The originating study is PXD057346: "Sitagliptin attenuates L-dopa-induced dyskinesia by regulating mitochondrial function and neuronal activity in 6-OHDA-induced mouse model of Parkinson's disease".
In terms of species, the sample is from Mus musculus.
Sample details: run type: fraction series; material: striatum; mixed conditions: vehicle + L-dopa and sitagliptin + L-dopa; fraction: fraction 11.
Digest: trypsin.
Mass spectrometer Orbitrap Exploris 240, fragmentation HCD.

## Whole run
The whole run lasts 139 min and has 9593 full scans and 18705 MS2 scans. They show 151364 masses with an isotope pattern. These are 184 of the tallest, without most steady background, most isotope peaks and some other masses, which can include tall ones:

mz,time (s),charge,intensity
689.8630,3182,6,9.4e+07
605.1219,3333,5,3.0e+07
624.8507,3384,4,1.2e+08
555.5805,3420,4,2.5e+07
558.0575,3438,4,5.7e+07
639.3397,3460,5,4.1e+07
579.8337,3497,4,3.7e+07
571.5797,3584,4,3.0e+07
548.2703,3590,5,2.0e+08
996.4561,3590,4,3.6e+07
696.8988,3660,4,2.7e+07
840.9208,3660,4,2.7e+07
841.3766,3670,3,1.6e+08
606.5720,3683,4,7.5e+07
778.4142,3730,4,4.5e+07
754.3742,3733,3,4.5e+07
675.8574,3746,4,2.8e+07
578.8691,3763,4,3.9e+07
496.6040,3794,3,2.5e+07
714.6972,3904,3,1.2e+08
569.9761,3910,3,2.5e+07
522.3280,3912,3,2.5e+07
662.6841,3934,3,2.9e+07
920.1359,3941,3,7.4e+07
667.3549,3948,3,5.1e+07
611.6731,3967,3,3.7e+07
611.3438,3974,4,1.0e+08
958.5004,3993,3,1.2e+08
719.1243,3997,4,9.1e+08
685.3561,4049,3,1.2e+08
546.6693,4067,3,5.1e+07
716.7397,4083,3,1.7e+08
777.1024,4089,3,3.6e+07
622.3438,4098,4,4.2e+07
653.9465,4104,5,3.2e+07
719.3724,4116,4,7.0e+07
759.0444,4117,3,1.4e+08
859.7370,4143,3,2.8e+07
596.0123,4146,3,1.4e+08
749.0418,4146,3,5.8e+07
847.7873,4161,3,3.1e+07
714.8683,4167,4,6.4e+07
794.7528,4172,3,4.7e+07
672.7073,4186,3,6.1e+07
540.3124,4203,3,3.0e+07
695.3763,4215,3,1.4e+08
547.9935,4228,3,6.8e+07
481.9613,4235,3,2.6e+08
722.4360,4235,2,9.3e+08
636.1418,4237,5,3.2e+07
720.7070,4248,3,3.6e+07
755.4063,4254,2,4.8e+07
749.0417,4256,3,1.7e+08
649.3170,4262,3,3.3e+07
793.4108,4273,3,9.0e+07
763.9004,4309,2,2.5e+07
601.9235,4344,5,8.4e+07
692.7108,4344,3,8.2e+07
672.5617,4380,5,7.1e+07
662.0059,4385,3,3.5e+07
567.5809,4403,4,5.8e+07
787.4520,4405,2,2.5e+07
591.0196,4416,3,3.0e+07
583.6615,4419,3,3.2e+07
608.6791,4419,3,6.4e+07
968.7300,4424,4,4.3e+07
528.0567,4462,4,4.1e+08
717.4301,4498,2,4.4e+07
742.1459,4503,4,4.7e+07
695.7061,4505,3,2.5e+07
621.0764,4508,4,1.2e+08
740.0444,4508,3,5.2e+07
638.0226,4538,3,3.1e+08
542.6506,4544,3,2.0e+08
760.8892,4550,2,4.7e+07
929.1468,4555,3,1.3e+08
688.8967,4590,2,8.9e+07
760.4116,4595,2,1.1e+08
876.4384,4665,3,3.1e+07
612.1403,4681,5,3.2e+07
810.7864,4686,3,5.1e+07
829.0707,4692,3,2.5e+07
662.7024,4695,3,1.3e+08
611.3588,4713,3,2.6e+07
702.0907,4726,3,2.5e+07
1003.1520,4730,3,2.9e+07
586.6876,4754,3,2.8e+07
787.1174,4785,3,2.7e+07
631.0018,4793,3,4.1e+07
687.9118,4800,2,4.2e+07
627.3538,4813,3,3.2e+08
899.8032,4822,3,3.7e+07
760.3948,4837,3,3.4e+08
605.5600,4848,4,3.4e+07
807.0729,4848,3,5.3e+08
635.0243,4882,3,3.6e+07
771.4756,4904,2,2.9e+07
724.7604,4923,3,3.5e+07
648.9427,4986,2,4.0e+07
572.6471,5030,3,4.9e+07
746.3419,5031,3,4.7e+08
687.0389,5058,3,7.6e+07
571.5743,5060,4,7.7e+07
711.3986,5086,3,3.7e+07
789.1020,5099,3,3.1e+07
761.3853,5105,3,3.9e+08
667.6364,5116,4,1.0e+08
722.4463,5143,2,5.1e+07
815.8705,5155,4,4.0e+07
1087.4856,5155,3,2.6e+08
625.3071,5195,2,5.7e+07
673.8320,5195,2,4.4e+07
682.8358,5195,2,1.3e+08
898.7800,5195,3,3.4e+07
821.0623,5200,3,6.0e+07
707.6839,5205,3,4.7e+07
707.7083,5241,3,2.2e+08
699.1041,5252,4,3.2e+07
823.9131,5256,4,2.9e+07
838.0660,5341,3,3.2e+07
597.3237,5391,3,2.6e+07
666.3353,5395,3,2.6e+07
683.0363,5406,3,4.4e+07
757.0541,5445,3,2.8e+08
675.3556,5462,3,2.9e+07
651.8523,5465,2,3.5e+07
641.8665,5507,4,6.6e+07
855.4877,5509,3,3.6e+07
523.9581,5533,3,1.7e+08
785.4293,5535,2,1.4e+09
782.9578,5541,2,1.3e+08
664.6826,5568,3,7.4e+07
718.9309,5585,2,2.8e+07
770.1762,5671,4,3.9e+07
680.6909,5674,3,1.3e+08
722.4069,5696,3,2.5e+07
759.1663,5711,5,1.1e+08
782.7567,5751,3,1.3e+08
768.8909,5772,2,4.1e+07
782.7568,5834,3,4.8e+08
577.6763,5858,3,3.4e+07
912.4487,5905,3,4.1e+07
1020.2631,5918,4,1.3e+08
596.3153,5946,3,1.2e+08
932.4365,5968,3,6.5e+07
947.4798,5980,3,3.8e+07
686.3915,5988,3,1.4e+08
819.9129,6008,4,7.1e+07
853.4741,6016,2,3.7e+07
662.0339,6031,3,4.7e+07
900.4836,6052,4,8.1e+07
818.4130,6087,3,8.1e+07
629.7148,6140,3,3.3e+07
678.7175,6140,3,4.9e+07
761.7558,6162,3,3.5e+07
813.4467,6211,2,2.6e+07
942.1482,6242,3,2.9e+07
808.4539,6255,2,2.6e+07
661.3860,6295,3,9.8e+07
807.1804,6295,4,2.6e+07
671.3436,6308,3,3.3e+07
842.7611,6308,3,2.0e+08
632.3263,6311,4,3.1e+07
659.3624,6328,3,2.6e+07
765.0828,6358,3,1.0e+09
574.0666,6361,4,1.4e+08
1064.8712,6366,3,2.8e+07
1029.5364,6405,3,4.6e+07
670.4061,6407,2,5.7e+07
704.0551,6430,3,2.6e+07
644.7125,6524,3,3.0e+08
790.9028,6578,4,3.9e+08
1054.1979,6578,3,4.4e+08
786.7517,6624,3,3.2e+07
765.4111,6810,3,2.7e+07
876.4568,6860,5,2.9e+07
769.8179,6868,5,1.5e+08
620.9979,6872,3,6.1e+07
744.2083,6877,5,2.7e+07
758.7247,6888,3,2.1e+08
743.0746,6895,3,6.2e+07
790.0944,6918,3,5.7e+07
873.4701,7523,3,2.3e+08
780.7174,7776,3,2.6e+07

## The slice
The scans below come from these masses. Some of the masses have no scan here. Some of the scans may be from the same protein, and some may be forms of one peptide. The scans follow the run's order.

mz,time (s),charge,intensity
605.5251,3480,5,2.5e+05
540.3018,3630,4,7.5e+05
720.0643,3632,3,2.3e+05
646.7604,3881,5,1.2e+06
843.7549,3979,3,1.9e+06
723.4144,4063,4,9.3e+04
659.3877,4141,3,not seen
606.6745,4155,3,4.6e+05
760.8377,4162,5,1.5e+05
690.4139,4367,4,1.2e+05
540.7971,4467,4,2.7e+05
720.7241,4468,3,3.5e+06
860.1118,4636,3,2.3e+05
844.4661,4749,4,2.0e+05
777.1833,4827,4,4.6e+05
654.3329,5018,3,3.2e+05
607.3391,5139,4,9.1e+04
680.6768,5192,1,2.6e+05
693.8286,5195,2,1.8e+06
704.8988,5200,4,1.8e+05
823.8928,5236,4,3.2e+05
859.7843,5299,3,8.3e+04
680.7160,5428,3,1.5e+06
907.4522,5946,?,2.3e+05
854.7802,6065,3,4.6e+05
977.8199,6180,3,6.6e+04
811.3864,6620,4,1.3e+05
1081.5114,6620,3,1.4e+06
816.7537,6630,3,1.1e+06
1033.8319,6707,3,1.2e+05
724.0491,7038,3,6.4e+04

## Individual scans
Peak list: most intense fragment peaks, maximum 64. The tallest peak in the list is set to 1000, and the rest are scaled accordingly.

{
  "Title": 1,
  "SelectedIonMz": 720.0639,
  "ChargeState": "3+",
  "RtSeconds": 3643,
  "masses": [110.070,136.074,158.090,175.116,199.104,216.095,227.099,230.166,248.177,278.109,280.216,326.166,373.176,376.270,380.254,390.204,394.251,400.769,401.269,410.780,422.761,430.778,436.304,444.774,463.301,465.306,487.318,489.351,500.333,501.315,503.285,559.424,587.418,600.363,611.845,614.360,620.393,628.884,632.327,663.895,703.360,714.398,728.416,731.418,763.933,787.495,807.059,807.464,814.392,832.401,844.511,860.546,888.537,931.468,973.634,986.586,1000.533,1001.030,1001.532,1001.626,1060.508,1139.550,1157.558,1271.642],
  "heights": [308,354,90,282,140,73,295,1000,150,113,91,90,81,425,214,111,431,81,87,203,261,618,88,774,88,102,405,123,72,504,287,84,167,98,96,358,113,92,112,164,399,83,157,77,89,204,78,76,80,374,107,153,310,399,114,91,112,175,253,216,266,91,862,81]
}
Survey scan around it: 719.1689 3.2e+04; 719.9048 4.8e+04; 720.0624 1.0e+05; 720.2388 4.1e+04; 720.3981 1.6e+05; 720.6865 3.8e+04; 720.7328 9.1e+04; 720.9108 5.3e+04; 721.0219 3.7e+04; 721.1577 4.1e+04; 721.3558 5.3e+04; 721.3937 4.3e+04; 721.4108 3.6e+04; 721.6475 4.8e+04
Marked peaks:
ion	m/z
y1	175.116
y3	390.204
y4	503.285
y5	632.327
y6	703.360
y7	832.401
y8	931.468
y9	1060.508
y10	1157.558
b1	587.418
b3	787.495
b3^2	394.251
b4	888.537
b4^2	444.774
b5	1001.626
b5^2	501.315
b7^2	614.360
b8^2	663.895
b9^2	728.416
b10^2	763.933
y1-NH3	158.090
y3-NH3	373.176
y7-H2O	814.392
y10-H2O	1139.550
a1	559.424
a4	860.546
a5	973.634
int. PE-CO	199.104
int. SQ	216.095
int. PE	227.099
int. PEV	326.166
whole tag	230.166
Candidate peptides:
1. [TMT6plex]-K[TMT6plex]AETLPEVEAELSQR - confident, 99%

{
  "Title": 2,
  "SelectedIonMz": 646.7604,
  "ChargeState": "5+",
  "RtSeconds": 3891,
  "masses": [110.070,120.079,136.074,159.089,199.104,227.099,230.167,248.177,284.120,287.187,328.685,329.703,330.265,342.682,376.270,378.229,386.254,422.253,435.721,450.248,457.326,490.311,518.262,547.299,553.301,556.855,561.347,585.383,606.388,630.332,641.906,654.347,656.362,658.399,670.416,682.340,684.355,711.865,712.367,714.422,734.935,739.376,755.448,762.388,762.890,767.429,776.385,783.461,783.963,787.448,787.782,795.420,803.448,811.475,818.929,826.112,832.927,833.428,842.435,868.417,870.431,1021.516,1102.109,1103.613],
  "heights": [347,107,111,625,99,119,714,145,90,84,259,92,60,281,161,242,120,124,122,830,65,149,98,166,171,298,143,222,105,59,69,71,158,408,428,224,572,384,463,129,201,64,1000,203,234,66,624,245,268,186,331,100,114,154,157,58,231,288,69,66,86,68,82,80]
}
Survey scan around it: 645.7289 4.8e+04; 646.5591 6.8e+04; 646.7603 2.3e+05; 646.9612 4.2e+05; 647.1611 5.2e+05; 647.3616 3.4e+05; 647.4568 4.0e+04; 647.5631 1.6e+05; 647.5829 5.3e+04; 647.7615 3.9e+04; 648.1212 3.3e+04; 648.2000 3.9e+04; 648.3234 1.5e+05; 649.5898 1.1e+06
Marked peaks:
ion	m/z
y1	376.270
y2	490.311
y3	561.347
y4	658.399
y4^2	329.703
y5	755.448
y5^2	378.229
y6^2	556.855
y7^2	606.388
y8^2	641.906
y9^2	670.416
y10^2	734.935
y11^2	783.461
y18^3	787.448
b1	287.187
b2	450.248
b3	547.299
b4	684.355
b4^2	342.682
b5	870.431
b5^2	435.721
b10^2	711.865
b11^2	776.385
b12^2	832.927
a2	422.253
a4	656.362
a5	842.435
int. PE-CO	199.104
int. PE	227.099
int. PEG	284.120
int. VK[TMT6plex]	457.326
int. PARID	553.301
int. GAVK[TMT6plex]	585.383
int. PARIDE	682.340
int. PEGAVK[TMT6plex]	811.475
imm H	110.070
imm Y	136.074
imm W	159.089
whole tag	230.167
b10^2 iso1	712.367
y11^2 iso1	783.963
y18^3 iso1	787.782
b12^2 iso1	833.428
Candidate peptides:
1. [TMT6plex]-GYPHWPARIDELPEGAVK[TMT6plex]PPANK[TMT6plex] - confident, 99%

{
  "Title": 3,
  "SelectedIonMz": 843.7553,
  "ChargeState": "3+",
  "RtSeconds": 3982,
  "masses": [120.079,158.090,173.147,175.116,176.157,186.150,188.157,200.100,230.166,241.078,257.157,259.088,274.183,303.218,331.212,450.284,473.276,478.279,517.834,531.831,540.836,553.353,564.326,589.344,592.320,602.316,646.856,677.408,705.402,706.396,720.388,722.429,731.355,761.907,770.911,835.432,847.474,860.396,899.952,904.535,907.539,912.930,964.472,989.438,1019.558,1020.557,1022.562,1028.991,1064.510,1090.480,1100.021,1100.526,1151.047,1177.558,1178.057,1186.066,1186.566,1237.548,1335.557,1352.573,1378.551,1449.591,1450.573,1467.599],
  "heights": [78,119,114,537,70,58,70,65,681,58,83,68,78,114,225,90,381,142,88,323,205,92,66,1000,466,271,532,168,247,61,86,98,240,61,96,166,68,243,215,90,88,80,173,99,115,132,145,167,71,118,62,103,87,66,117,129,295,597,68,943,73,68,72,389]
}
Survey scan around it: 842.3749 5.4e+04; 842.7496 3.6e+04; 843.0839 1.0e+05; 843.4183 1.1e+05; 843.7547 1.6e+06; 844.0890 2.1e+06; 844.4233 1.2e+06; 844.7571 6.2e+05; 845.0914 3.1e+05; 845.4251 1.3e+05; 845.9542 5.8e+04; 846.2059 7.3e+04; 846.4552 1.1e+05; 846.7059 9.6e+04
Marked peaks:
ion	m/z
y1	175.116
y2	274.183
y4	473.276
y5	602.316
y6	731.355
y7	860.396
y8	989.438
y9	1090.480
y10	1237.548
y11	1352.573
y12	1467.599
y13^2	912.930
y16^2	1100.021
b1	331.212
b2	478.279
b3	592.320
b4	705.402
b5^2	531.831
b6^2	589.344
b7^2	646.856
b8^2	720.388
b9^2	770.911
b10^2	835.432
b11^2	899.952
b12^2	964.472
b13^2	1028.991
b14^2	1064.510
y1-NH3	158.090
y2-NH3	257.157
y11-NH3	1335.557
y12-H2O	1449.591
y12-NH3	1450.573
b9-H2O^2	761.907
a1	303.218
a2	450.284
a3	564.326
a4	677.408
int. AQ	200.100
int. EE-H2O	241.078
int. EE	259.088
imm F	120.079
whole tag	230.166
y16^2 iso1	1100.526
Candidate peptides:
1. [TMT6plex]-TFNIK[TMT6plex]N[Deamidated]DFTEEEEAQVR - confident, 99%

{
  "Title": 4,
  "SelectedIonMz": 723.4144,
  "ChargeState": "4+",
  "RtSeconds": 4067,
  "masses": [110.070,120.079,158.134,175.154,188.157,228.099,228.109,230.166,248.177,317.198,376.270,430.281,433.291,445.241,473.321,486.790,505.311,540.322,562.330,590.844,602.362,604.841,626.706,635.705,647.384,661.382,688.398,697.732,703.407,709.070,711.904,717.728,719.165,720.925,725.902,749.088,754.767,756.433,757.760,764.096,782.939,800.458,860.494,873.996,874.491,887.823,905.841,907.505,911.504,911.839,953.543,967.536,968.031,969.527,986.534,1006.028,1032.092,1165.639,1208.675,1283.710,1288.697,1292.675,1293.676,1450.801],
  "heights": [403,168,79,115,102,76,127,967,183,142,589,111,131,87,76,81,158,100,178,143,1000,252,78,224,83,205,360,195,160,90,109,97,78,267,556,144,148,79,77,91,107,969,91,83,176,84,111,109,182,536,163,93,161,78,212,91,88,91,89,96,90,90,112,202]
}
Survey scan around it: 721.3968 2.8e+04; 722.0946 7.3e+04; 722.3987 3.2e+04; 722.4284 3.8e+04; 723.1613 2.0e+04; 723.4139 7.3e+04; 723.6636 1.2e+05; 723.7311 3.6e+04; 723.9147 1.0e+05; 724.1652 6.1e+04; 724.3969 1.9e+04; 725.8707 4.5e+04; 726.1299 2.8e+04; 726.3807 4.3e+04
Marked peaks:
ion	m/z
y1	376.270
y2	505.311
y3	602.362
y4	703.407
y5	800.458
y6	986.534
y8^2	720.925
b1	317.198
b2	430.281
b5^2	540.322
b6	1208.675
b6^2	604.841
b7^2	661.382
b8	1450.801
b8^2	725.902
b10^3	635.705
b11^3	697.732
whole tag	230.166
Candidate peptides:
1. [TMT6plex]-SLYK[TMT6plex]EELEPK[TMT6plex]WPTPEK[TMT6plex] - confident, 99%

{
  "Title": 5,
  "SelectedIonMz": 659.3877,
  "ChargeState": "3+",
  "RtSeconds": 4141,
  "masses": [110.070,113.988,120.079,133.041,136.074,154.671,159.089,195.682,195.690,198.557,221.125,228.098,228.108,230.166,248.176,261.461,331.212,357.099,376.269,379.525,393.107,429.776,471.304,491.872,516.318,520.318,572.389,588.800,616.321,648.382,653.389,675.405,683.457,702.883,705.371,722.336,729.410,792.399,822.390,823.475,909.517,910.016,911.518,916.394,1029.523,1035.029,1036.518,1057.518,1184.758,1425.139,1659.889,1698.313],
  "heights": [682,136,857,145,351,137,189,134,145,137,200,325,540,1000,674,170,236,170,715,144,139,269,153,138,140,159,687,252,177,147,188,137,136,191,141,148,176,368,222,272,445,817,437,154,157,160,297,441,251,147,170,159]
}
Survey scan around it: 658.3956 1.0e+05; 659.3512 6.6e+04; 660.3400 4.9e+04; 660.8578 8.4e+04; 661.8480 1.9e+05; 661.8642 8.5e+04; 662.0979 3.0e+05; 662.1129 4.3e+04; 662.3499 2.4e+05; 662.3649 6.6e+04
Marked peaks:
ion	m/z
y1	376.269
y3	572.389
y8	1184.758
y12^2	823.475
b1	331.212
b4	705.371
b5	792.399
b7	1036.518
b10^2	702.883
precursor-H2O^3	653.389
int. FVLR	516.318
imm F	120.079
imm C(cam)	133.041
whole tag	230.166
Candidate peptides:
1. [TMT6plex]-TLC[Carbamidomethyl]TSPFVLRPVK[TMT6plex] - confident, 99%

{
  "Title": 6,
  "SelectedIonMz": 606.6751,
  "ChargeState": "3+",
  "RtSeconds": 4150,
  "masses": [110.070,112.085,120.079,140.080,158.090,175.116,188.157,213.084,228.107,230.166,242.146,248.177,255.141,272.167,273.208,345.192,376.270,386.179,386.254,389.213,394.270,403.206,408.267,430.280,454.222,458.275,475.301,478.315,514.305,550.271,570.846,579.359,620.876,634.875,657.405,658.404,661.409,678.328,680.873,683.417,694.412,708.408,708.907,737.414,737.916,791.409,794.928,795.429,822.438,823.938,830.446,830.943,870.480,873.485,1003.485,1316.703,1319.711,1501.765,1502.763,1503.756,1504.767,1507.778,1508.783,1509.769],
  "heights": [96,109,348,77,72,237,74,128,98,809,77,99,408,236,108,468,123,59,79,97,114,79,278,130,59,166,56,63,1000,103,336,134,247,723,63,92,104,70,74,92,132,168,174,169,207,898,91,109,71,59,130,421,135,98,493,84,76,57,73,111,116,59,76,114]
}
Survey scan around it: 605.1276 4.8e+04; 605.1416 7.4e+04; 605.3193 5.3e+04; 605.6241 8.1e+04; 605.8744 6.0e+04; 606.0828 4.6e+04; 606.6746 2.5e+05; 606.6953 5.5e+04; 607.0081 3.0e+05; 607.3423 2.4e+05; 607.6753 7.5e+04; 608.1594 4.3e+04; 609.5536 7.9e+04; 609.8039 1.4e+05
Marked peaks:
ion	m/z
y1	175.116
y2	272.167
y3	403.206
y4	550.271
y5	678.328
y6	791.409
y8	1003.485
y9^2	680.873
y10^2	737.414
b1	345.192
b2	458.275
b3^2	408.267
b5^2	514.305
b6^2	570.846
b7^2	634.875
b8^2	708.408
y1-NH3	158.090
y2-NH3	255.141
y3-NH3	386.179
a2	430.280
int. PD	213.084
int. LQ	242.146
int. LQF	389.213
int. PDLQ	454.222
int. IK[TMT6plex]PD	683.417
imm R-NH3	112.085
imm F	120.079
whole tag	230.166
b8^2 iso1	708.907
y10^2 iso1	737.916
Candidate peptides:
1. [TMT6plex]-DIK[TMT6plex]PDLQFMPR - confident, 99%

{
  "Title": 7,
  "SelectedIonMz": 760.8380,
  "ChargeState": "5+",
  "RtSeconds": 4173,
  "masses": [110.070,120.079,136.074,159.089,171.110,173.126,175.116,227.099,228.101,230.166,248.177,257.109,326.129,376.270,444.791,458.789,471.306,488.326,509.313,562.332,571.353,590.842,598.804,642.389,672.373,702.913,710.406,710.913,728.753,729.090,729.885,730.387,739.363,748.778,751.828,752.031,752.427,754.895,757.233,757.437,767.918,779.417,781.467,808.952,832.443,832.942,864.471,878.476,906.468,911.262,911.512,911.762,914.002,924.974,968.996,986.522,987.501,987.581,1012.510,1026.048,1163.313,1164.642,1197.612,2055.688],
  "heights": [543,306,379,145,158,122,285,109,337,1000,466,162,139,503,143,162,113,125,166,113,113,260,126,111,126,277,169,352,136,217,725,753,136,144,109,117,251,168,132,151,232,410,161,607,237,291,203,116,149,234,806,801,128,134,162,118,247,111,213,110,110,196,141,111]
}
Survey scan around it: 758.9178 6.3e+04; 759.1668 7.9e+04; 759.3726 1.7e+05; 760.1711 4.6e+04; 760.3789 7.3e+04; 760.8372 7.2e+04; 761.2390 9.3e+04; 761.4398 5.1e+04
Marked peaks:
ion	m/z
y1	376.270
y4^2	488.326
y8^2	702.913
y10^2	808.952
y11^2	987.581
y15^3	781.467
b4^2	458.789
b5^2	509.313
b6^2	590.842
b7^2	672.373
b8^2	729.885
b9^2	779.417
b11^2	864.471
b12^2	914.002
b13^3	728.753
precursor-H2O^5	757.233
imm Y	136.074
whole tag	230.166
b13^3 iso1	729.090
b8^2 iso1	730.387
precursor-H2O^5 iso1	757.437
Candidate peptides:
1. [TMT6plex]-VK[TMT6plex]ETTYYDVLGVK[TMT6plex]PN[Deamidated]ATQEELK[TMT6plex]K[TMT6plex] - probable, 95%

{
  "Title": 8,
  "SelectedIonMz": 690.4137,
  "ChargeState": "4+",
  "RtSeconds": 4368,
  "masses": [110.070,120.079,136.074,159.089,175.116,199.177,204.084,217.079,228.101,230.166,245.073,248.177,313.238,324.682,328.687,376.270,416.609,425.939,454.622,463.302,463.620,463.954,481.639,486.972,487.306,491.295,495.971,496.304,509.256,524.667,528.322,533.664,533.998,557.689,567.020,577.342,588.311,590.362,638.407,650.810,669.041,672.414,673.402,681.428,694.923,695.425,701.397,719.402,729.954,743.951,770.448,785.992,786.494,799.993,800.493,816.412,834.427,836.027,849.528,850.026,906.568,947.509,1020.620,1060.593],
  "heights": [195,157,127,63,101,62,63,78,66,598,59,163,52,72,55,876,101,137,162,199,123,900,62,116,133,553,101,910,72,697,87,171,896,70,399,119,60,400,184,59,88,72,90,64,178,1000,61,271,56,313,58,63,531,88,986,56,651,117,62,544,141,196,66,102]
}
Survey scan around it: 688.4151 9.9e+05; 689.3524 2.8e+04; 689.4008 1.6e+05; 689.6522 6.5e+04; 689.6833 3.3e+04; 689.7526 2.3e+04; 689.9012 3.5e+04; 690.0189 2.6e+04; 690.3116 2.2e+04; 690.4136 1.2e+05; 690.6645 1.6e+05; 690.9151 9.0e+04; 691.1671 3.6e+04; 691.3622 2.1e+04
Marked peaks:
ion	m/z
y1	376.270
y2	491.295
y3	590.362
y4	719.402
y5	834.427
y6	947.509
y7	1060.593
b5^2	638.407
b5^3	425.939
b6^2	695.425
b6^3	463.954
b7^2	743.951
b7^3	496.304
b8^2	800.493
b8^3	533.998
b9^2	850.026
b9^3	567.020
b10^2	906.568
b12^2	1020.620
y4-H2O	701.397
y5-H2O	816.412
int. DE-CO	217.079
int. DE	245.073
whole tag	230.166
Candidate peptides:
1. [TMT6plex]-K[TMT6plex]TK[TMT6plex]TENPLVLIDEVDK[TMT6plex] - confident, 99%

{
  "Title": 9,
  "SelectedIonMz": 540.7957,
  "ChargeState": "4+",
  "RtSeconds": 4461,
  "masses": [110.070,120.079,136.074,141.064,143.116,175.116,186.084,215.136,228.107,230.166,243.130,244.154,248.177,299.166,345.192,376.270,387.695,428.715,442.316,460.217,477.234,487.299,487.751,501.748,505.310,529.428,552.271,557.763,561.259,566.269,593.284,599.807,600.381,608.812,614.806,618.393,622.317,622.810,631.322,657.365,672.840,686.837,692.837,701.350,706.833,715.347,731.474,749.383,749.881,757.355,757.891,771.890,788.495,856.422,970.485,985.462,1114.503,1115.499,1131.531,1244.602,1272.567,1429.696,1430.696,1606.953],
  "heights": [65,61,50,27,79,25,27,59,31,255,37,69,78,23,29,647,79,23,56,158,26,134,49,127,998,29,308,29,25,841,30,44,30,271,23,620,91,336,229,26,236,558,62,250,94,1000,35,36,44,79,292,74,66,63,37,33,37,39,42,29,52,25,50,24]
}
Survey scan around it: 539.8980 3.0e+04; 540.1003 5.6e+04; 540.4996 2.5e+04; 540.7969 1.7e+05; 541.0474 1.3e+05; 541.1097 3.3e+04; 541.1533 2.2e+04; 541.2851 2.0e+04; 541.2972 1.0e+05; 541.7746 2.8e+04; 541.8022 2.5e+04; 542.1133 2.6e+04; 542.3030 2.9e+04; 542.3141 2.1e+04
Marked peaks:
ion	m/z
y1	376.270
y2	505.310
y3	618.393
y4	731.474
y5	788.495
b1	345.192
b2	460.217
b3	561.259
b5^2	387.695
b7^2	501.748
b8	1131.531
b8^2	566.269
b9	1244.602
b9^2	622.810
b10^2	686.837
b11	1429.696
b11^2	715.347
b12^2	771.890
y2-H2O	487.299
y2-H2O^2	244.154
y3-H2O	600.381
b5-NH3	757.355
b6-NH3	856.422
b6-NH3^2	428.715
b7-NH3	985.462
b8-NH3	1114.503
b11-NH3^2	706.833
int. QG	186.084
int. EL-CO	215.136
int. EL	243.130
int. LQG	299.166
whole tag	230.166
b8-NH3 iso1	1115.499
Candidate peptides:
1. [TMT6plex]-DDTGRVEELQGLLEK[TMT6plex] - confident, 99%

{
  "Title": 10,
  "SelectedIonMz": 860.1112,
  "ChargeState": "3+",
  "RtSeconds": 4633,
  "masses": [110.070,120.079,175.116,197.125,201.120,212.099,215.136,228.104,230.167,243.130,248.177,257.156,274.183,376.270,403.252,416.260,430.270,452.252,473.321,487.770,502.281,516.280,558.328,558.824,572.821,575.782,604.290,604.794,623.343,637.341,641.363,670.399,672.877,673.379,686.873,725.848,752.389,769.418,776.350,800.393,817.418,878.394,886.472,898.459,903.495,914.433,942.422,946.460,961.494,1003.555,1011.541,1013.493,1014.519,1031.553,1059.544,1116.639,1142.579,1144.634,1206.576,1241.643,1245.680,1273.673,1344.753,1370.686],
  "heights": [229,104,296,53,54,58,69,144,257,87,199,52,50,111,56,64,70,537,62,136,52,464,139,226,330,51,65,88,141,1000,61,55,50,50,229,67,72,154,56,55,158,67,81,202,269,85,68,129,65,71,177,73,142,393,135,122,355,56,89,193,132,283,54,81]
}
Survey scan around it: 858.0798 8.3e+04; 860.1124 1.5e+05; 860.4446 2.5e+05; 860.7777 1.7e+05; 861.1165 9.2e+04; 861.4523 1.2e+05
Marked peaks:
ion	m/z
y1	175.116
y2	274.183
y4	430.270
y5	558.328
y7	817.418
y8	946.460
y9	1059.544
y10	1206.576
b6	903.495
b6^2	452.252
b7^2	487.770
b8	1031.553
b8^2	516.280
b9	1144.634
b9^2	572.821
b10	1273.673
b10^2	637.341
b11^2	686.873
y2-NH3	257.156
y7-NH3	800.393
y10-CH4SO	1142.579
y11-CH4SO	1241.643
y12-CH4SO	1370.686
b4-NH3	670.399
b6-NH3	886.472
b8-NH3	1014.519
a8	1003.555
a9	1116.639
a10	1245.680
int. TI-H2O	197.125
int. TI	215.136
int. LE	243.130
whole tag	230.167
Candidate peptides:
1. [TMT6plex]-RSTITDAGLEVM[Oxidation]LEQMQGVVR - confident, 99%

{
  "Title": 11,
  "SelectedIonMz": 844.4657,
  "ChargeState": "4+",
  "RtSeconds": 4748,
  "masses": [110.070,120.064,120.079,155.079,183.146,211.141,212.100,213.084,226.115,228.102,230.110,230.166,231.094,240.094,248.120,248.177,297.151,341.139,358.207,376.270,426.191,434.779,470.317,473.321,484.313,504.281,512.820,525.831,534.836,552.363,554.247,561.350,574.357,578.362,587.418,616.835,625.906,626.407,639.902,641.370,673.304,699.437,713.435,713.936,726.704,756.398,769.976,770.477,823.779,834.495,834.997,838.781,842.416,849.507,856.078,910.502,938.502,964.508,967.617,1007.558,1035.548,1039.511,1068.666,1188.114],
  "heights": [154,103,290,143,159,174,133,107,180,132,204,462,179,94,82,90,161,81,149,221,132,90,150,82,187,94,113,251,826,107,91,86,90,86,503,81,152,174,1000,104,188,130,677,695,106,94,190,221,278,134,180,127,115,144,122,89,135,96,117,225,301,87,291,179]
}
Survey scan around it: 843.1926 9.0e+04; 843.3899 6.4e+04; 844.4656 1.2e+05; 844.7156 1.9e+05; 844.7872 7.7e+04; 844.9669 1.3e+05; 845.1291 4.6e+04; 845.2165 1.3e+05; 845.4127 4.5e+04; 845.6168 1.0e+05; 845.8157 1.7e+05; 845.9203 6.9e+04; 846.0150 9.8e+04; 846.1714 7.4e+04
Marked peaks:
ion	m/z
y1	120.064
y2	248.120
y7	673.304
b1	587.418
b4^2	434.779
b5	967.617
b5^2	484.313
b6	1068.666
b6^2	534.836
b8^2	639.902
b9^2	713.435
b10^2	769.976
b11^2	834.495
y2-H2O	230.110
y2-NH3	231.094
b6-H2O^2	525.831
b7-H2O^2	574.357
int. PG	155.079
int. PI-CO	183.146
int. PI	211.141
int. GAP	226.115
int. APGA	297.151
int. PIF	358.207
int. PGAAE	426.191
int. PPK[TMT6plex]	552.363
int. PGAAEQ	554.247
imm F	120.079
whole tag	230.166
b9^2 iso1	713.936
b10^2 iso1	770.477
b11^2 iso1	834.997
Candidate peptides:
1. [TMT6plex]-K[TMT6plex]PPSVTPIFLEPPPK[TMT6plex]EEGAPGAAEQT - probable, 90%

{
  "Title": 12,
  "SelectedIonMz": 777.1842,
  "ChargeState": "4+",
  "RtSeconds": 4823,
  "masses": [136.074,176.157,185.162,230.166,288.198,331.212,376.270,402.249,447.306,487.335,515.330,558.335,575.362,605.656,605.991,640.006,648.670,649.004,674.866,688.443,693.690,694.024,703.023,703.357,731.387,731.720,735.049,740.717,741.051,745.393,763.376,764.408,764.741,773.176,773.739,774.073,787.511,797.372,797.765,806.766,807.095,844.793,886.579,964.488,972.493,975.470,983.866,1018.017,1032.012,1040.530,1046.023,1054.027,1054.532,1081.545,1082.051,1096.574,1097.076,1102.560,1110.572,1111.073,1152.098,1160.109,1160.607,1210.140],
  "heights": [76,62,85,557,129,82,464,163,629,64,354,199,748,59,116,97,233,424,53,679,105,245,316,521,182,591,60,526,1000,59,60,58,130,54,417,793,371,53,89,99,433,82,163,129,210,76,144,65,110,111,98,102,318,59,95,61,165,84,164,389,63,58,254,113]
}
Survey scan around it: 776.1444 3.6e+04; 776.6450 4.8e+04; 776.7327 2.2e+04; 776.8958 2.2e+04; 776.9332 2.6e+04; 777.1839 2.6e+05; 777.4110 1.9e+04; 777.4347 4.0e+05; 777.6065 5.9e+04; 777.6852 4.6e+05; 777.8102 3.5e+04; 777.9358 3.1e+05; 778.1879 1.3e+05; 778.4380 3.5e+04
Marked peaks:
ion	m/z
y1	376.270
y2	447.306
y3	575.362
y4	688.443
y5	787.511
y6	886.579
b1	331.212
b2	402.249
b3	515.330
b7	972.493
b12^3	605.656
b13^3	648.670
b14^2	1054.027
b14^3	703.023
b15^2	1110.572
b15^3	740.717
b16^2	1160.109
b16^3	773.739
b17^3	806.766
y3-NH3	558.335
a3	487.335
imm Y	136.074
whole tag	230.166
b12^3 iso1	605.991
b13^3 iso1	649.004
b14^3 iso1	703.357
b15^3 iso1	741.051
b16^3 iso1	774.073
b15^2 iso1	1111.073
Candidate peptides:
1. [TMT6plex]-TALPNMDREAK[TMT6plex]EEYLVVIQAK[TMT6plex] - confident, 99%

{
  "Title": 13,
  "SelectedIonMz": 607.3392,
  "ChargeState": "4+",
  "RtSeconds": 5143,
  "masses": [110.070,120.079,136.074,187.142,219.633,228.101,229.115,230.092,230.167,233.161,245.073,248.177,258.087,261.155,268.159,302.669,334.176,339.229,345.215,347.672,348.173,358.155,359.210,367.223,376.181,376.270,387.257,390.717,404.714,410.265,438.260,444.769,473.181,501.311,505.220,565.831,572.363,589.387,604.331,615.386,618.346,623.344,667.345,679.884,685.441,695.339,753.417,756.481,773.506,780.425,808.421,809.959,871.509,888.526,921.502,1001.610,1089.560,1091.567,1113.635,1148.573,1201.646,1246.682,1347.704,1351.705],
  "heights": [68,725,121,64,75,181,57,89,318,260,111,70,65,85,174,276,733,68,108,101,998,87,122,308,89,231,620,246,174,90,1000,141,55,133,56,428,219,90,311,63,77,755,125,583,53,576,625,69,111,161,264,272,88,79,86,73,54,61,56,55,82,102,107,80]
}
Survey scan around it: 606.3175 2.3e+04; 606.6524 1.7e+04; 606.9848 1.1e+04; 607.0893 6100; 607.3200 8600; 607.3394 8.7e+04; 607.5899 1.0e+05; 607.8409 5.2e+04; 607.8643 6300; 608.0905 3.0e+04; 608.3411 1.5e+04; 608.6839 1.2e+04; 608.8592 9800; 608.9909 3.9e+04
Marked peaks:
ion	m/z
y1	376.270
y3	589.387
y5	773.506
y5^2	387.257
y6	888.526
y6^2	444.769
y7	1001.610
y7^2	501.311
y8^2	565.831
y9^2	623.344
y10^2	679.884
y11^2	753.417
y12^2	809.959
b1	367.223
b2	438.260
b2^2	219.633
b3^2	268.159
b4	695.339
b4^2	348.173
b5	808.421
b5^2	404.714
b6	921.502
y3-NH3	572.363
y4-NH3	685.441
y5-NH3	756.481
y6-NH3	871.509
y8-NH3	1113.635
a1	339.229
a2	410.265
a4	667.345
a5	780.425
int. ID	229.115
int. PC[Carbamidomethyl]-CO	230.092
int. LF-CO	233.161
int. DE	245.073
int. PC[Carbamidomethyl]	258.087
int. LF	261.155
int. IDE	358.155
int. FID	376.181
int. DEID	473.181
int. FIDE	505.220
imm H	110.070
imm F	120.079
whole tag	230.167
Candidate peptides:
1. [TMT6plex]-HAPC[Carbamidomethyl]ILFIDEIDAIGRK[TMT6plex] - confident, 99%

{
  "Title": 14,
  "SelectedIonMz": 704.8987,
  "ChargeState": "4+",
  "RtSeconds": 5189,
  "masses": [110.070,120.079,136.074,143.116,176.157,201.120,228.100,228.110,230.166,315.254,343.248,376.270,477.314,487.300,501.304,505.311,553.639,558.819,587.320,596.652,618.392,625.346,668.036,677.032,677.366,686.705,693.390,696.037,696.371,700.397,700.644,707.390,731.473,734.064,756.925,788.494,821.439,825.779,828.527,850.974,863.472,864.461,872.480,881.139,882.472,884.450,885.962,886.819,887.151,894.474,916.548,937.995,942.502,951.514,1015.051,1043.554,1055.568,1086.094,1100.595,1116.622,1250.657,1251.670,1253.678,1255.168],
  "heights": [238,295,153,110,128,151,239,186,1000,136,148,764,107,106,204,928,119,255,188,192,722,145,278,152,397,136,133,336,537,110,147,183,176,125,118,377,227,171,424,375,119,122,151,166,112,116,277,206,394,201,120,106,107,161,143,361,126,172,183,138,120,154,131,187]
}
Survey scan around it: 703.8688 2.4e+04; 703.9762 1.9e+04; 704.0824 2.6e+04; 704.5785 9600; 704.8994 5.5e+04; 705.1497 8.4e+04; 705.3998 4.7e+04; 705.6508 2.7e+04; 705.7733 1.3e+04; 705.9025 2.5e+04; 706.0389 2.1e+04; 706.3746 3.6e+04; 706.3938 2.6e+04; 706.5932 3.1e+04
Compared with scan 9, the neutral mass is about 656.41 Da heavier. Recurring here: scan 9's y1, y2, y3, y4 and y5. Moved by the same mass, divided by the ion's charge: that scan's b2 to 1116.622 (b5 here), b8^2 to 894.474 (b11^2 here), b10^2 to 1015.051 (b13^2 here), b11^2 to 1043.554 (b14^2 here).
Marked peaks:
ion	m/z
y1	376.270
y2	505.311
y3	618.392
y4	731.473
y5	788.494
y6	916.548
y13^2	850.974
b1	343.248
b4^2	501.304
b5	1116.622
b5^2	558.819
b10^3	553.639
b11^2	894.474
b11^3	596.652
b13^2	1015.051
b13^3	677.032
b14^2	1043.554
b14^3	696.037
y2-H2O	487.300
b8-NH3^2	707.390
b9-NH3^2	756.925
b10-NH3^2	821.439
b11-NH3^2	885.962
b12-NH3^2	942.502
a1	315.254
precursor-H2O^4	700.397
precursor-NH3^4	700.644
whole tag	230.166
b14^3 iso1	696.371
Candidate peptides:
1. [TMT6plex]-LWK[TMT6plex]DDTGRVEELQGLLEK[TMT6plex] - confident, 99%

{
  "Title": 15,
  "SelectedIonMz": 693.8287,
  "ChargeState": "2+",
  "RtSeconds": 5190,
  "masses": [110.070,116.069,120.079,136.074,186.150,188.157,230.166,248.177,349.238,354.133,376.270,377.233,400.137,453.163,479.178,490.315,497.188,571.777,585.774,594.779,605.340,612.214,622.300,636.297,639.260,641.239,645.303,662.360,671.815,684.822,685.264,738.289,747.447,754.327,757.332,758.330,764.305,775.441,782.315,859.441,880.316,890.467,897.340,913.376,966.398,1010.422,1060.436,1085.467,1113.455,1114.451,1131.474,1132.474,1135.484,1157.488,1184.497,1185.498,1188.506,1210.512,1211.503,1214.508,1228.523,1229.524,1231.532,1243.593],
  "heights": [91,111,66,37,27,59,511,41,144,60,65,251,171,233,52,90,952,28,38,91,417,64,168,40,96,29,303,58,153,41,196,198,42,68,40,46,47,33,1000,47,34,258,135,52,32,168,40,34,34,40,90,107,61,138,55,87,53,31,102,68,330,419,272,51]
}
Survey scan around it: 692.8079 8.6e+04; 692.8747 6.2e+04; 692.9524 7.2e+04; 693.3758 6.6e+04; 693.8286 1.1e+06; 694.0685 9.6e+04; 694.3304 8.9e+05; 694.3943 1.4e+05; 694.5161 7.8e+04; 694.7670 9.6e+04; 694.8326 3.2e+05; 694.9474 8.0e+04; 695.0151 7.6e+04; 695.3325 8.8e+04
Marked peaks: no ion series assigned
Candidate peptides: no reliable match

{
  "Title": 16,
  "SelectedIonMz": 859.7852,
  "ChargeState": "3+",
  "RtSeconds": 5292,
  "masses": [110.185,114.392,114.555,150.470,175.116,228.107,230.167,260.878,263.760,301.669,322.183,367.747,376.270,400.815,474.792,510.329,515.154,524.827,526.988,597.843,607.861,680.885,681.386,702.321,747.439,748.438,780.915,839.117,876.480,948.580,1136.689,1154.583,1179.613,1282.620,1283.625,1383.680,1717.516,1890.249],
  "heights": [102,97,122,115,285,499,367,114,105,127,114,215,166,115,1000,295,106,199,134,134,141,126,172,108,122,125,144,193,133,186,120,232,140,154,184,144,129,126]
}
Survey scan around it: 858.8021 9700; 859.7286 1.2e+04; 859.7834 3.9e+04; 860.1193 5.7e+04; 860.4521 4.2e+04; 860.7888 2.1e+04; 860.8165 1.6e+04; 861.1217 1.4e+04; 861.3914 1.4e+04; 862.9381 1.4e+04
Marked peaks:
ion	m/z
y1	175.116
y2	322.183
y6	747.439
y7	876.480
y10	1282.620
y11	1383.680
b2^2	367.747
b4	948.580
b4^2	474.792
b6^2	597.843
whole tag	230.167
y10 iso1	1283.625
Candidate peptides:
1. [TMT6plex]-K[TMT6plex]FVDVM[Oxidation]TEYNEAQILFR - confident, 99%

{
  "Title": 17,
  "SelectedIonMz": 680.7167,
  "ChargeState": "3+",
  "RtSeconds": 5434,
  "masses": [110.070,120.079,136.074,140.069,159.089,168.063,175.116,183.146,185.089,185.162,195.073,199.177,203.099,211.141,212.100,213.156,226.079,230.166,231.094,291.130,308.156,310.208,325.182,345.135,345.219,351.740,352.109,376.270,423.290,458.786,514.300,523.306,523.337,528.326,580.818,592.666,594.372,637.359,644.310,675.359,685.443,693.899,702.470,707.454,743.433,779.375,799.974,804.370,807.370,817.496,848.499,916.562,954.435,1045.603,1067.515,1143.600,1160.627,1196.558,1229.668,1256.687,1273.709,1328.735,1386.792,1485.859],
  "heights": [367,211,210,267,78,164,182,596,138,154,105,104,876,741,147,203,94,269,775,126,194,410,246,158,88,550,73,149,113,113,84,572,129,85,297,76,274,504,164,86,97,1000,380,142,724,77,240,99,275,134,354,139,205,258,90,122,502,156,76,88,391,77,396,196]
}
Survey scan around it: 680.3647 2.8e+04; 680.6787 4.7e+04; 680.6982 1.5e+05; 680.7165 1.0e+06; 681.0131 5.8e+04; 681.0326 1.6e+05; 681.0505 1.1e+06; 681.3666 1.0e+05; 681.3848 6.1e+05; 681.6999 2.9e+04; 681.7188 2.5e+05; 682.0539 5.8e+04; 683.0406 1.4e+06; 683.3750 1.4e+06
Marked peaks:
ion	m/z
y1	175.116
y3	345.219
y4	702.470
y4^2	351.740
y5	817.496
y6	916.562
y6^2	458.786
y7	1045.603
y7^2	523.306
y8	1160.627
y8^2	580.818
y9	1273.709
y9^2	637.359
y10	1386.792
y10^2	693.899
y11	1485.859
y11^2	743.433
y12^2	799.974
y13^2	848.499
b2	231.094
b3	345.135
y4-NH3	685.443
y7-H2O^2	514.300
y8-NH3	1143.600
y9-NH3	1256.687
a2	203.099
int. PL-CO	183.146
int. LV-CO	185.162
int. PL	211.141
int. NP	212.100
int. LV	213.156
int. PLV	310.208
int. NPL	325.182
int. PLVL	423.290
whole tag	230.166
Candidate peptides:
1. TENPLVLIDEVDK[TMT6plex]IGR - confident, 99%

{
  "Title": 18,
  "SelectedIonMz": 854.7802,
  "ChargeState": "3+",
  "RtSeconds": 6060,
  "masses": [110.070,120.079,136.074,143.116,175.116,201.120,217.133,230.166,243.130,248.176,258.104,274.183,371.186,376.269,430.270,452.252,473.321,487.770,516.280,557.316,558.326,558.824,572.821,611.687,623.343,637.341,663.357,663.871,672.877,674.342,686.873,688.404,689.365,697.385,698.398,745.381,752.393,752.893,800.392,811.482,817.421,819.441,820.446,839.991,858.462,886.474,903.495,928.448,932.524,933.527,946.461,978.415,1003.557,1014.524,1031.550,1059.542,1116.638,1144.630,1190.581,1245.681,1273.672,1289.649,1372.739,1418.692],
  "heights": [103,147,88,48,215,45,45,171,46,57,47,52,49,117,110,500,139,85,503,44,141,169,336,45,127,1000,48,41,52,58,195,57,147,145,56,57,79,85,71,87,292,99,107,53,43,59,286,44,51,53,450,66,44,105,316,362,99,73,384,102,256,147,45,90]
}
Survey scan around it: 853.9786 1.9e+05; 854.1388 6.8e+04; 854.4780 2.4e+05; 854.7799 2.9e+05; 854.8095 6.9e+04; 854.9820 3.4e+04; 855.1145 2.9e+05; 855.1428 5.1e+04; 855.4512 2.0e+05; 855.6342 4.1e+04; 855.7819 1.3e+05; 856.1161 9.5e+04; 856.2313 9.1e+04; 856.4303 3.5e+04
Relative to scan 10, this peptide measures about 15.99 Da lighter. Shared peaks include scan 10's b11^2, y1, y2, y4, y5, y7, y8 and y9. Moved by the same mass: scan 10's y10 to 1190.581.
Marked peaks:
ion	m/z
y1	175.116
y2	274.183
y4	430.270
y5	558.326
y6	689.365
y7	817.421
y8	946.461
y9	1059.542
y10	1190.581
y11	1289.649
y12	1418.692
b6	903.495
b6^2	452.252
b7^2	487.770
b8	1031.550
b8^2	516.280
b9	1144.630
b9^2	572.821
b10	1273.672
b10^2	637.341
b11	1372.739
b11^2	686.873
b12^2	752.393
y7-NH3	800.392
y8-H2O	928.448
b3-NH3	557.316
b6-NH3	886.474
b8-NH3	1014.524
a8	1003.557
a9	1116.638
a10	1245.681
int. LE	243.130
int. EQ	258.104
int. LEQ	371.186
whole tag	230.166
b12^2 iso1	752.893
Candidate peptides:
1. [TMT6plex]-RSTITDAGLEVMLEQMQGVVR - confident, 99%

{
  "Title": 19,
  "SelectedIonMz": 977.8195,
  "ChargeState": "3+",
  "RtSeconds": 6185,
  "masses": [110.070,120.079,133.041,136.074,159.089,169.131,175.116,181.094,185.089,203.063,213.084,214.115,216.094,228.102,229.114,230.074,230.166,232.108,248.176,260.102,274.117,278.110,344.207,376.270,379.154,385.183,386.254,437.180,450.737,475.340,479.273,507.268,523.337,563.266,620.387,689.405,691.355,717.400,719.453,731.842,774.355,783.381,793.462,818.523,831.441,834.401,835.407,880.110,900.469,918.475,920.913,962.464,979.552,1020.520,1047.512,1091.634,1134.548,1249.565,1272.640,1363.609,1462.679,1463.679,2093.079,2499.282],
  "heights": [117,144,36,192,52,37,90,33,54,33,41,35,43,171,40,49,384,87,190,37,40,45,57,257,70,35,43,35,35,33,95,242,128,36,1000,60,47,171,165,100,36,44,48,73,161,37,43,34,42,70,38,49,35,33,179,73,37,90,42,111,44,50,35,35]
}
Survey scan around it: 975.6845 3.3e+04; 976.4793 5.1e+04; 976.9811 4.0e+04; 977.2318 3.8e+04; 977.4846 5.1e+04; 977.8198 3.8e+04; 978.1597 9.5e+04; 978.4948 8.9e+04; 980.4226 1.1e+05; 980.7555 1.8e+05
Marked peaks:
ion	m/z
y1	376.270
y2	523.337
y3	620.387
y4	719.453
y5	818.523
y7	1091.634
b1	344.207
b2	507.268
b4	717.400
b5	831.441
b6	918.475
b7	1047.512
b8	1134.548
b9	1249.565
b10	1363.609
b11	1462.679
b6-H2O	900.469
a2	479.273
a4	689.405
int. SD	203.063
int. NV	214.115
int. TN	216.094
int. DN	230.074
int. C[Carbamidomethyl]V-CO	232.108
int. C[Carbamidomethyl]V	260.102
int. IC[Carbamidomethyl]	274.117
int. NY	278.110
int. TNY	379.154
int. YIC[Carbamidomethyl]	437.180
imm F	120.079
imm C(cam)	133.041
imm Y	136.074
whole tag	230.166
b11 iso1	1463.679
Candidate peptides:
1. [TMT6plex]-NYPLNSESDNVTNYIC[Carbamidomethyl]VVPFK[TMT6plex] - confident, 99%

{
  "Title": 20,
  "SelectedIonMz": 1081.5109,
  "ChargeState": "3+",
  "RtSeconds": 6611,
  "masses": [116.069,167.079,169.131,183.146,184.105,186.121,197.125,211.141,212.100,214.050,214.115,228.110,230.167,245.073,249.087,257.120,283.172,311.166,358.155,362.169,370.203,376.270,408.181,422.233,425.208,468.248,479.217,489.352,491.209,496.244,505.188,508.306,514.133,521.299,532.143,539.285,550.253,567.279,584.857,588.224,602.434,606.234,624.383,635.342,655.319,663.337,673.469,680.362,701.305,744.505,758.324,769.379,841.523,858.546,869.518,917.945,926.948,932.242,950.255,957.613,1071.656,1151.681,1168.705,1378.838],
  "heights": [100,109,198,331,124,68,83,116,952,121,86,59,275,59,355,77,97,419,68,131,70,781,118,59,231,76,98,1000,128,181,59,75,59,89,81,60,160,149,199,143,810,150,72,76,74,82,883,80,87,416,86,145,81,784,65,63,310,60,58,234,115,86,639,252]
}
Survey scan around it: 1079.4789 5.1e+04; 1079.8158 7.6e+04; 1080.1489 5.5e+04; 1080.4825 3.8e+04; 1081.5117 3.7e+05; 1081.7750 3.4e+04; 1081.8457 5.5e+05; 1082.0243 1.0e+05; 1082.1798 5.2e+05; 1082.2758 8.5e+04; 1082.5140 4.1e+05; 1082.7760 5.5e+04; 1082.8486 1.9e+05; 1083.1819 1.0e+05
Marked peaks:
ion	m/z
y1	376.270
y2	489.352
y3	602.434
y4	673.469
y5	744.505
y6	858.546
y7	957.613
y8	1071.656
y9	1168.705
y9^2	584.857
y11	1378.838
b2	249.087
b3	362.169
b4	491.209
b5	606.234
y6-NH3	841.523
y9-NH3	1151.681
b5-H2O	588.224
b6-CH4SO	655.319
b6-H2O	701.305
b7-H2O	758.324
int. PV-CO	169.131
int. PL-CO	183.146
int. PN-CO	184.105
int. NV-CO	186.121
int. PV	197.125
int. PL	211.141
int. PN	212.100
int. NV	214.115
int. ED	245.073
int. NAA	257.120
int. PNV	311.166
int. LED	358.155
int. NAAI	370.203
int. PLPN	422.233
int. PNVN	425.208
int. PNVNA	496.244
int. M[Oxidation]LED	505.188
int. PLPNV	521.299
int. PNVNAA	567.279
int. PLPNVN	635.342
whole tag	230.167
Candidate peptides:
1. TM[Oxidation]LEDLGMDDEGDDDPVPLPNVNAAILK[TMT6plex] - confident, 99%

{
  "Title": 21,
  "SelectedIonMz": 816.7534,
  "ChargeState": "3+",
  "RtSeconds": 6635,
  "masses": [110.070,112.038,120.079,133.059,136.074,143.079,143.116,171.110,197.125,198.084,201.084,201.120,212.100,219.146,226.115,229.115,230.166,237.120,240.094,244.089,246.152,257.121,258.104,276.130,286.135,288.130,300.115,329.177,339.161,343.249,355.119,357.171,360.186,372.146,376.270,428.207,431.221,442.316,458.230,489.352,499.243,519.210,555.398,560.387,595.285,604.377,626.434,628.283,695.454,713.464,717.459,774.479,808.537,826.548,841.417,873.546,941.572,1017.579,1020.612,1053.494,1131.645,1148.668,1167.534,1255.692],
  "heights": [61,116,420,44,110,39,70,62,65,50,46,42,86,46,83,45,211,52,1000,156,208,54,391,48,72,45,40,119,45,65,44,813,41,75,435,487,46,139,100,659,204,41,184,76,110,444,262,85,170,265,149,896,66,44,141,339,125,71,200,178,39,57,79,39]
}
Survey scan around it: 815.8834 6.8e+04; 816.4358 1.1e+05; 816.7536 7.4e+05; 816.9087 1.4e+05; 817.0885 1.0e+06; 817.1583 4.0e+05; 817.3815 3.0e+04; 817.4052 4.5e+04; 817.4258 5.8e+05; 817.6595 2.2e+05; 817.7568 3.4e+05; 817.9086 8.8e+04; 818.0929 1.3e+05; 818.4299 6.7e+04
Marked peaks:
ion	m/z
y1	376.270
y2	489.352
y3	604.377
y4	717.459
y5	774.479
y6	873.546
y7	1020.612
y8	1148.668
b2	258.104
b3	357.171
b4	428.207
b5	499.243
b6	628.283
y8-NH3	1131.645
b2-H2O	240.094
b3-H2O	339.161
a3	329.177
int. AA	143.079
int. VA-CO	143.116
int. VA	171.110
int. AE	201.084
int. LD-CO	201.120
int. LD	229.115
int. DQ	244.089
int. QQ	257.121
int. QF	276.130
int. GLD	286.135
int. DQQ	372.146
int. DQQF	519.210
imm F	120.079
whole tag	230.166
Candidate peptides:
1. [Acetyl]-SQVAAESTAGLDQQFVGLDLK[TMT6plex] - confident, 99%

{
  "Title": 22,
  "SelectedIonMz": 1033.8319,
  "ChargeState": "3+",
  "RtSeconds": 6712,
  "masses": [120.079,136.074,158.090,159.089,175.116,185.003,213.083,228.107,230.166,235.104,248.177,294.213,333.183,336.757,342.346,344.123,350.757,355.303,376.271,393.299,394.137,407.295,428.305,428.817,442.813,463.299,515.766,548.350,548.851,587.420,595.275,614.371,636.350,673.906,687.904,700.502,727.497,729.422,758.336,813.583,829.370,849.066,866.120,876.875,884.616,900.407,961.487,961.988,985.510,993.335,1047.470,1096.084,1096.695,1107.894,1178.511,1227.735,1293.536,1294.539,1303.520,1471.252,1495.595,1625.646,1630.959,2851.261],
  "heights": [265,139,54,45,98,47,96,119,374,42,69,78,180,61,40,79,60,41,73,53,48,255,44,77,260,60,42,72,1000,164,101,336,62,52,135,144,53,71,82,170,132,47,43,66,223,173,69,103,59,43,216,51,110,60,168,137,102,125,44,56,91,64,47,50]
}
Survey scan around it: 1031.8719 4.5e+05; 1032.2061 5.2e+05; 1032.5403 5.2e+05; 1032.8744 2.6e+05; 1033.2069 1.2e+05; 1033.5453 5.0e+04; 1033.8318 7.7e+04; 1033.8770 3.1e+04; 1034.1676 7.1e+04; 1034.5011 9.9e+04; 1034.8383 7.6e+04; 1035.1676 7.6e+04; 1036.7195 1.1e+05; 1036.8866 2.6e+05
Marked peaks:
ion	m/z
y1	175.116
y3	333.183
y5	595.275
y6	758.336
y7	829.370
y8	900.407
y9	1047.470
y10	1178.511
y11	1293.536
y13	1495.595
b1	587.420
b1^2	294.213
b2	700.502
b2^2	350.757
b3	813.583
b3^2	407.295
b4	884.616
b4^2	442.813
b6	1096.695
b6^2	548.851
b7	1227.735
b7^2	614.371
b8^2	687.904
b13^2	961.487
y1-NH3	158.090
b9-H2O^2	729.422
int. PD	213.083
int. AY	235.104
int. PDM	344.123
int. DMF	394.137
imm F	120.079
imm Y	136.074
whole tag	230.166
b13^2 iso1	961.988
y11 iso1	1294.539
Candidate peptides:
1. [TMT6plex]-K[TMT6plex]ILAPDMFTESDDMFAAYFDSAR - confident, 99%

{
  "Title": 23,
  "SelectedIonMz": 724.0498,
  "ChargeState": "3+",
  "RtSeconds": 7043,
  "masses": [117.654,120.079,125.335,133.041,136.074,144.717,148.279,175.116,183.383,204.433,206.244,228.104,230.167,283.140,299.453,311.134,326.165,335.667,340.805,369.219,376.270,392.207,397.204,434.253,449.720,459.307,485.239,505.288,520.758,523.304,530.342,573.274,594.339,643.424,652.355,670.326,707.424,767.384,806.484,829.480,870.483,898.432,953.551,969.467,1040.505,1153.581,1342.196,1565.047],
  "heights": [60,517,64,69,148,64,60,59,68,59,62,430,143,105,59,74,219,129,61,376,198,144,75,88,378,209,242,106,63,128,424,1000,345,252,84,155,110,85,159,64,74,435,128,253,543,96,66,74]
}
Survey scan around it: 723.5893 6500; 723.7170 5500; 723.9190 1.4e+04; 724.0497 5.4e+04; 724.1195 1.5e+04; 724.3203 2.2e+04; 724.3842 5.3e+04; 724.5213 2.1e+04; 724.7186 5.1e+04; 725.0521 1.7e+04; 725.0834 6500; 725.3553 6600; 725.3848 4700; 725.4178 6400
Marked peaks:
ion	m/z
y1	376.270
y2	523.304
y3	594.339
y4	707.424
y5	870.483
b3	573.274
b4	670.326
b6	898.432
b7	969.467
b8	1040.505
b9	1153.581
y2-CH4SO	459.307
y3-CH4SO	530.342
y4-CH4SO	643.424
y5-CH4SO	806.484
y6-CH4SO	953.551
int. FY-CO	283.140
int. FY	311.134
int. DPL	326.165
int. PLDA	397.204
imm F	120.079
imm Y	136.074
whole tag	230.167
Candidate peptides:
1. [TMT6plex]-NNDPLDAAIFYLAM[Oxidation]K[TMT6plex] - confident, 99%

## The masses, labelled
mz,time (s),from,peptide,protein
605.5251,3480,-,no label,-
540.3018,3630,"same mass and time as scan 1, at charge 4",[TMT6plex]-K[TMT6plex]AETLPEVEAELSQR,Ppfia4
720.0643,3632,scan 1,[TMT6plex]-K[TMT6plex]AETLPEVEAELSQR,Ppfia4
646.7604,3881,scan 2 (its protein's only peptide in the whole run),[TMT6plex]-GYPHWPARIDELPEGAVK[TMT6plex]PPANK[TMT6plex],Hdgfl3 (rests on one peptide)
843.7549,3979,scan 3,[TMT6plex]-TFNIK[TMT6plex]N[Deamidated]DFTEEEEAQVR,Skp1
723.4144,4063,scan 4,[TMT6plex]-SLYK[TMT6plex]EELEPK[TMT6plex]WPTPEK[TMT6plex],Pomgnt1
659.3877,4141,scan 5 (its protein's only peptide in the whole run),[TMT6plex]-TLC[Carbamidomethyl]TSPFVLRPVK[TMT6plex],Ctc1 (rests on one peptide)
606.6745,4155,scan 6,[TMT6plex]-DIK[TMT6plex]PDLQFMPR,Cdh8
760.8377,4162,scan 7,[TMT6plex]-VK[TMT6plex]ETTYYDVLGVK[TMT6plex]PN[Deamidated]ATQEELK[TMT6plex]K[TMT6plex],Dnaja1
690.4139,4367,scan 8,[TMT6plex]-K[TMT6plex]TK[TMT6plex]TENPLVLIDEVDK[TMT6plex],Lonp1
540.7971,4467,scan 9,[TMT6plex]-DDTGRVEELQGLLEK[TMT6plex],Ppfia4
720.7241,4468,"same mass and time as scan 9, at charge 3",[TMT6plex]-DDTGRVEELQGLLEK[TMT6plex],Ppfia4
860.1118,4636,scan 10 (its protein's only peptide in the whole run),[TMT6plex]-RSTITDAGLEVM[Oxidation]LEQMQGVVR,Fbxl16 (rests on one peptide)
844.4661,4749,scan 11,[TMT6plex]-K[TMT6plex]PPSVTPIFLEPPPK[TMT6plex]EEGAPGAAEQT,Pomgnt1
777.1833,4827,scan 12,[TMT6plex]-TALPNMDREAK[TMT6plex]EEYLVVIQAK[TMT6plex],Cdh8
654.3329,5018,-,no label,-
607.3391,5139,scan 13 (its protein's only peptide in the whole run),[TMT6plex]-HAPC[Carbamidomethyl]ILFIDEIDAIGRK[TMT6plex],Afg3l1 (rests on one peptide)
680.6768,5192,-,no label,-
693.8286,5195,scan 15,no label,-
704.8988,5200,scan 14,[TMT6plex]-LWK[TMT6plex]DDTGRVEELQGLLEK[TMT6plex],Ppfia4
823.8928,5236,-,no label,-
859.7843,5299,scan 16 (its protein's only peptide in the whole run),[TMT6plex]-K[TMT6plex]FVDVM[Oxidation]TEYNEAQILFR,Stx2 (rests on one peptide)
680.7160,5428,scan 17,TENPLVLIDEVDK[TMT6plex]IGR,Lonp1
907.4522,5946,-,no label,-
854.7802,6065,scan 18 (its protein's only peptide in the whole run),[TMT6plex]-RSTITDAGLEVMLEQMQGVVR,Fbxl16 (rests on one peptide)
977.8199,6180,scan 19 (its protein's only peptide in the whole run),[TMT6plex]-NYPLNSESDNVTNYIC[Carbamidomethyl]VVPFK[TMT6plex],Vezt (rests on one peptide)
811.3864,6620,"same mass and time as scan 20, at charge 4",TM[Oxidation]LEDLGMDDEGDDDPVPLPNVNAAILK[TMT6plex],Skp1
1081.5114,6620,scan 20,TM[Oxidation]LEDLGMDDEGDDDPVPLPNVNAAILK[TMT6plex],Skp1
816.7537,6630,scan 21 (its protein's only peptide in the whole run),[Acetyl]-SQVAAESTAGLDQQFVGLDLK[TMT6plex],Ddx3y (rests on one peptide)
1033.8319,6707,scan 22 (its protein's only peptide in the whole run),[TMT6plex]-K[TMT6plex]ILAPDMFTESDDMFAAYFDSAR,Prp4k (rests on one peptide)
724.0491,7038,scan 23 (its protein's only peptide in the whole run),[TMT6plex]-NNDPLDAAIFYLAM[Oxidation]K[TMT6plex],Dmxl1 (rests on one peptide)

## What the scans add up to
- Scans 1, 9 and 14: 3 peptides of Liprin-alpha 4 (Ppfia4, B8QI36). These scans cover residues 220-237 and 360-374 of its 1187 residues.
- Scans 3 and 20: 2 peptides of S-phase kinase-associated protein 1 (Skp1, Q9WTX5). These scans cover residues 29-56 and 138-154 of its 163 residues.
- Scans 4 and 11: 2 peptides of Protein O-linked-mannose beta-1,2-N-acetylglucosaminyltransferase 1 (Pomgnt1, Q91X88). These scans cover residues 456-471 and 635-660 of its 660 residues.
- Scans 6 and 12: 2 peptides of Cadherin-8 (Cdh8, P97291). These scans cover residues 227-247 and 699-709 of its 799 residues.
- Scans 8 and 17: 2 peptides of Lon protease homolog, mitochondrial (Lonp1, Q8CGK3). These scans cover residues 568-586 of its 949 residues.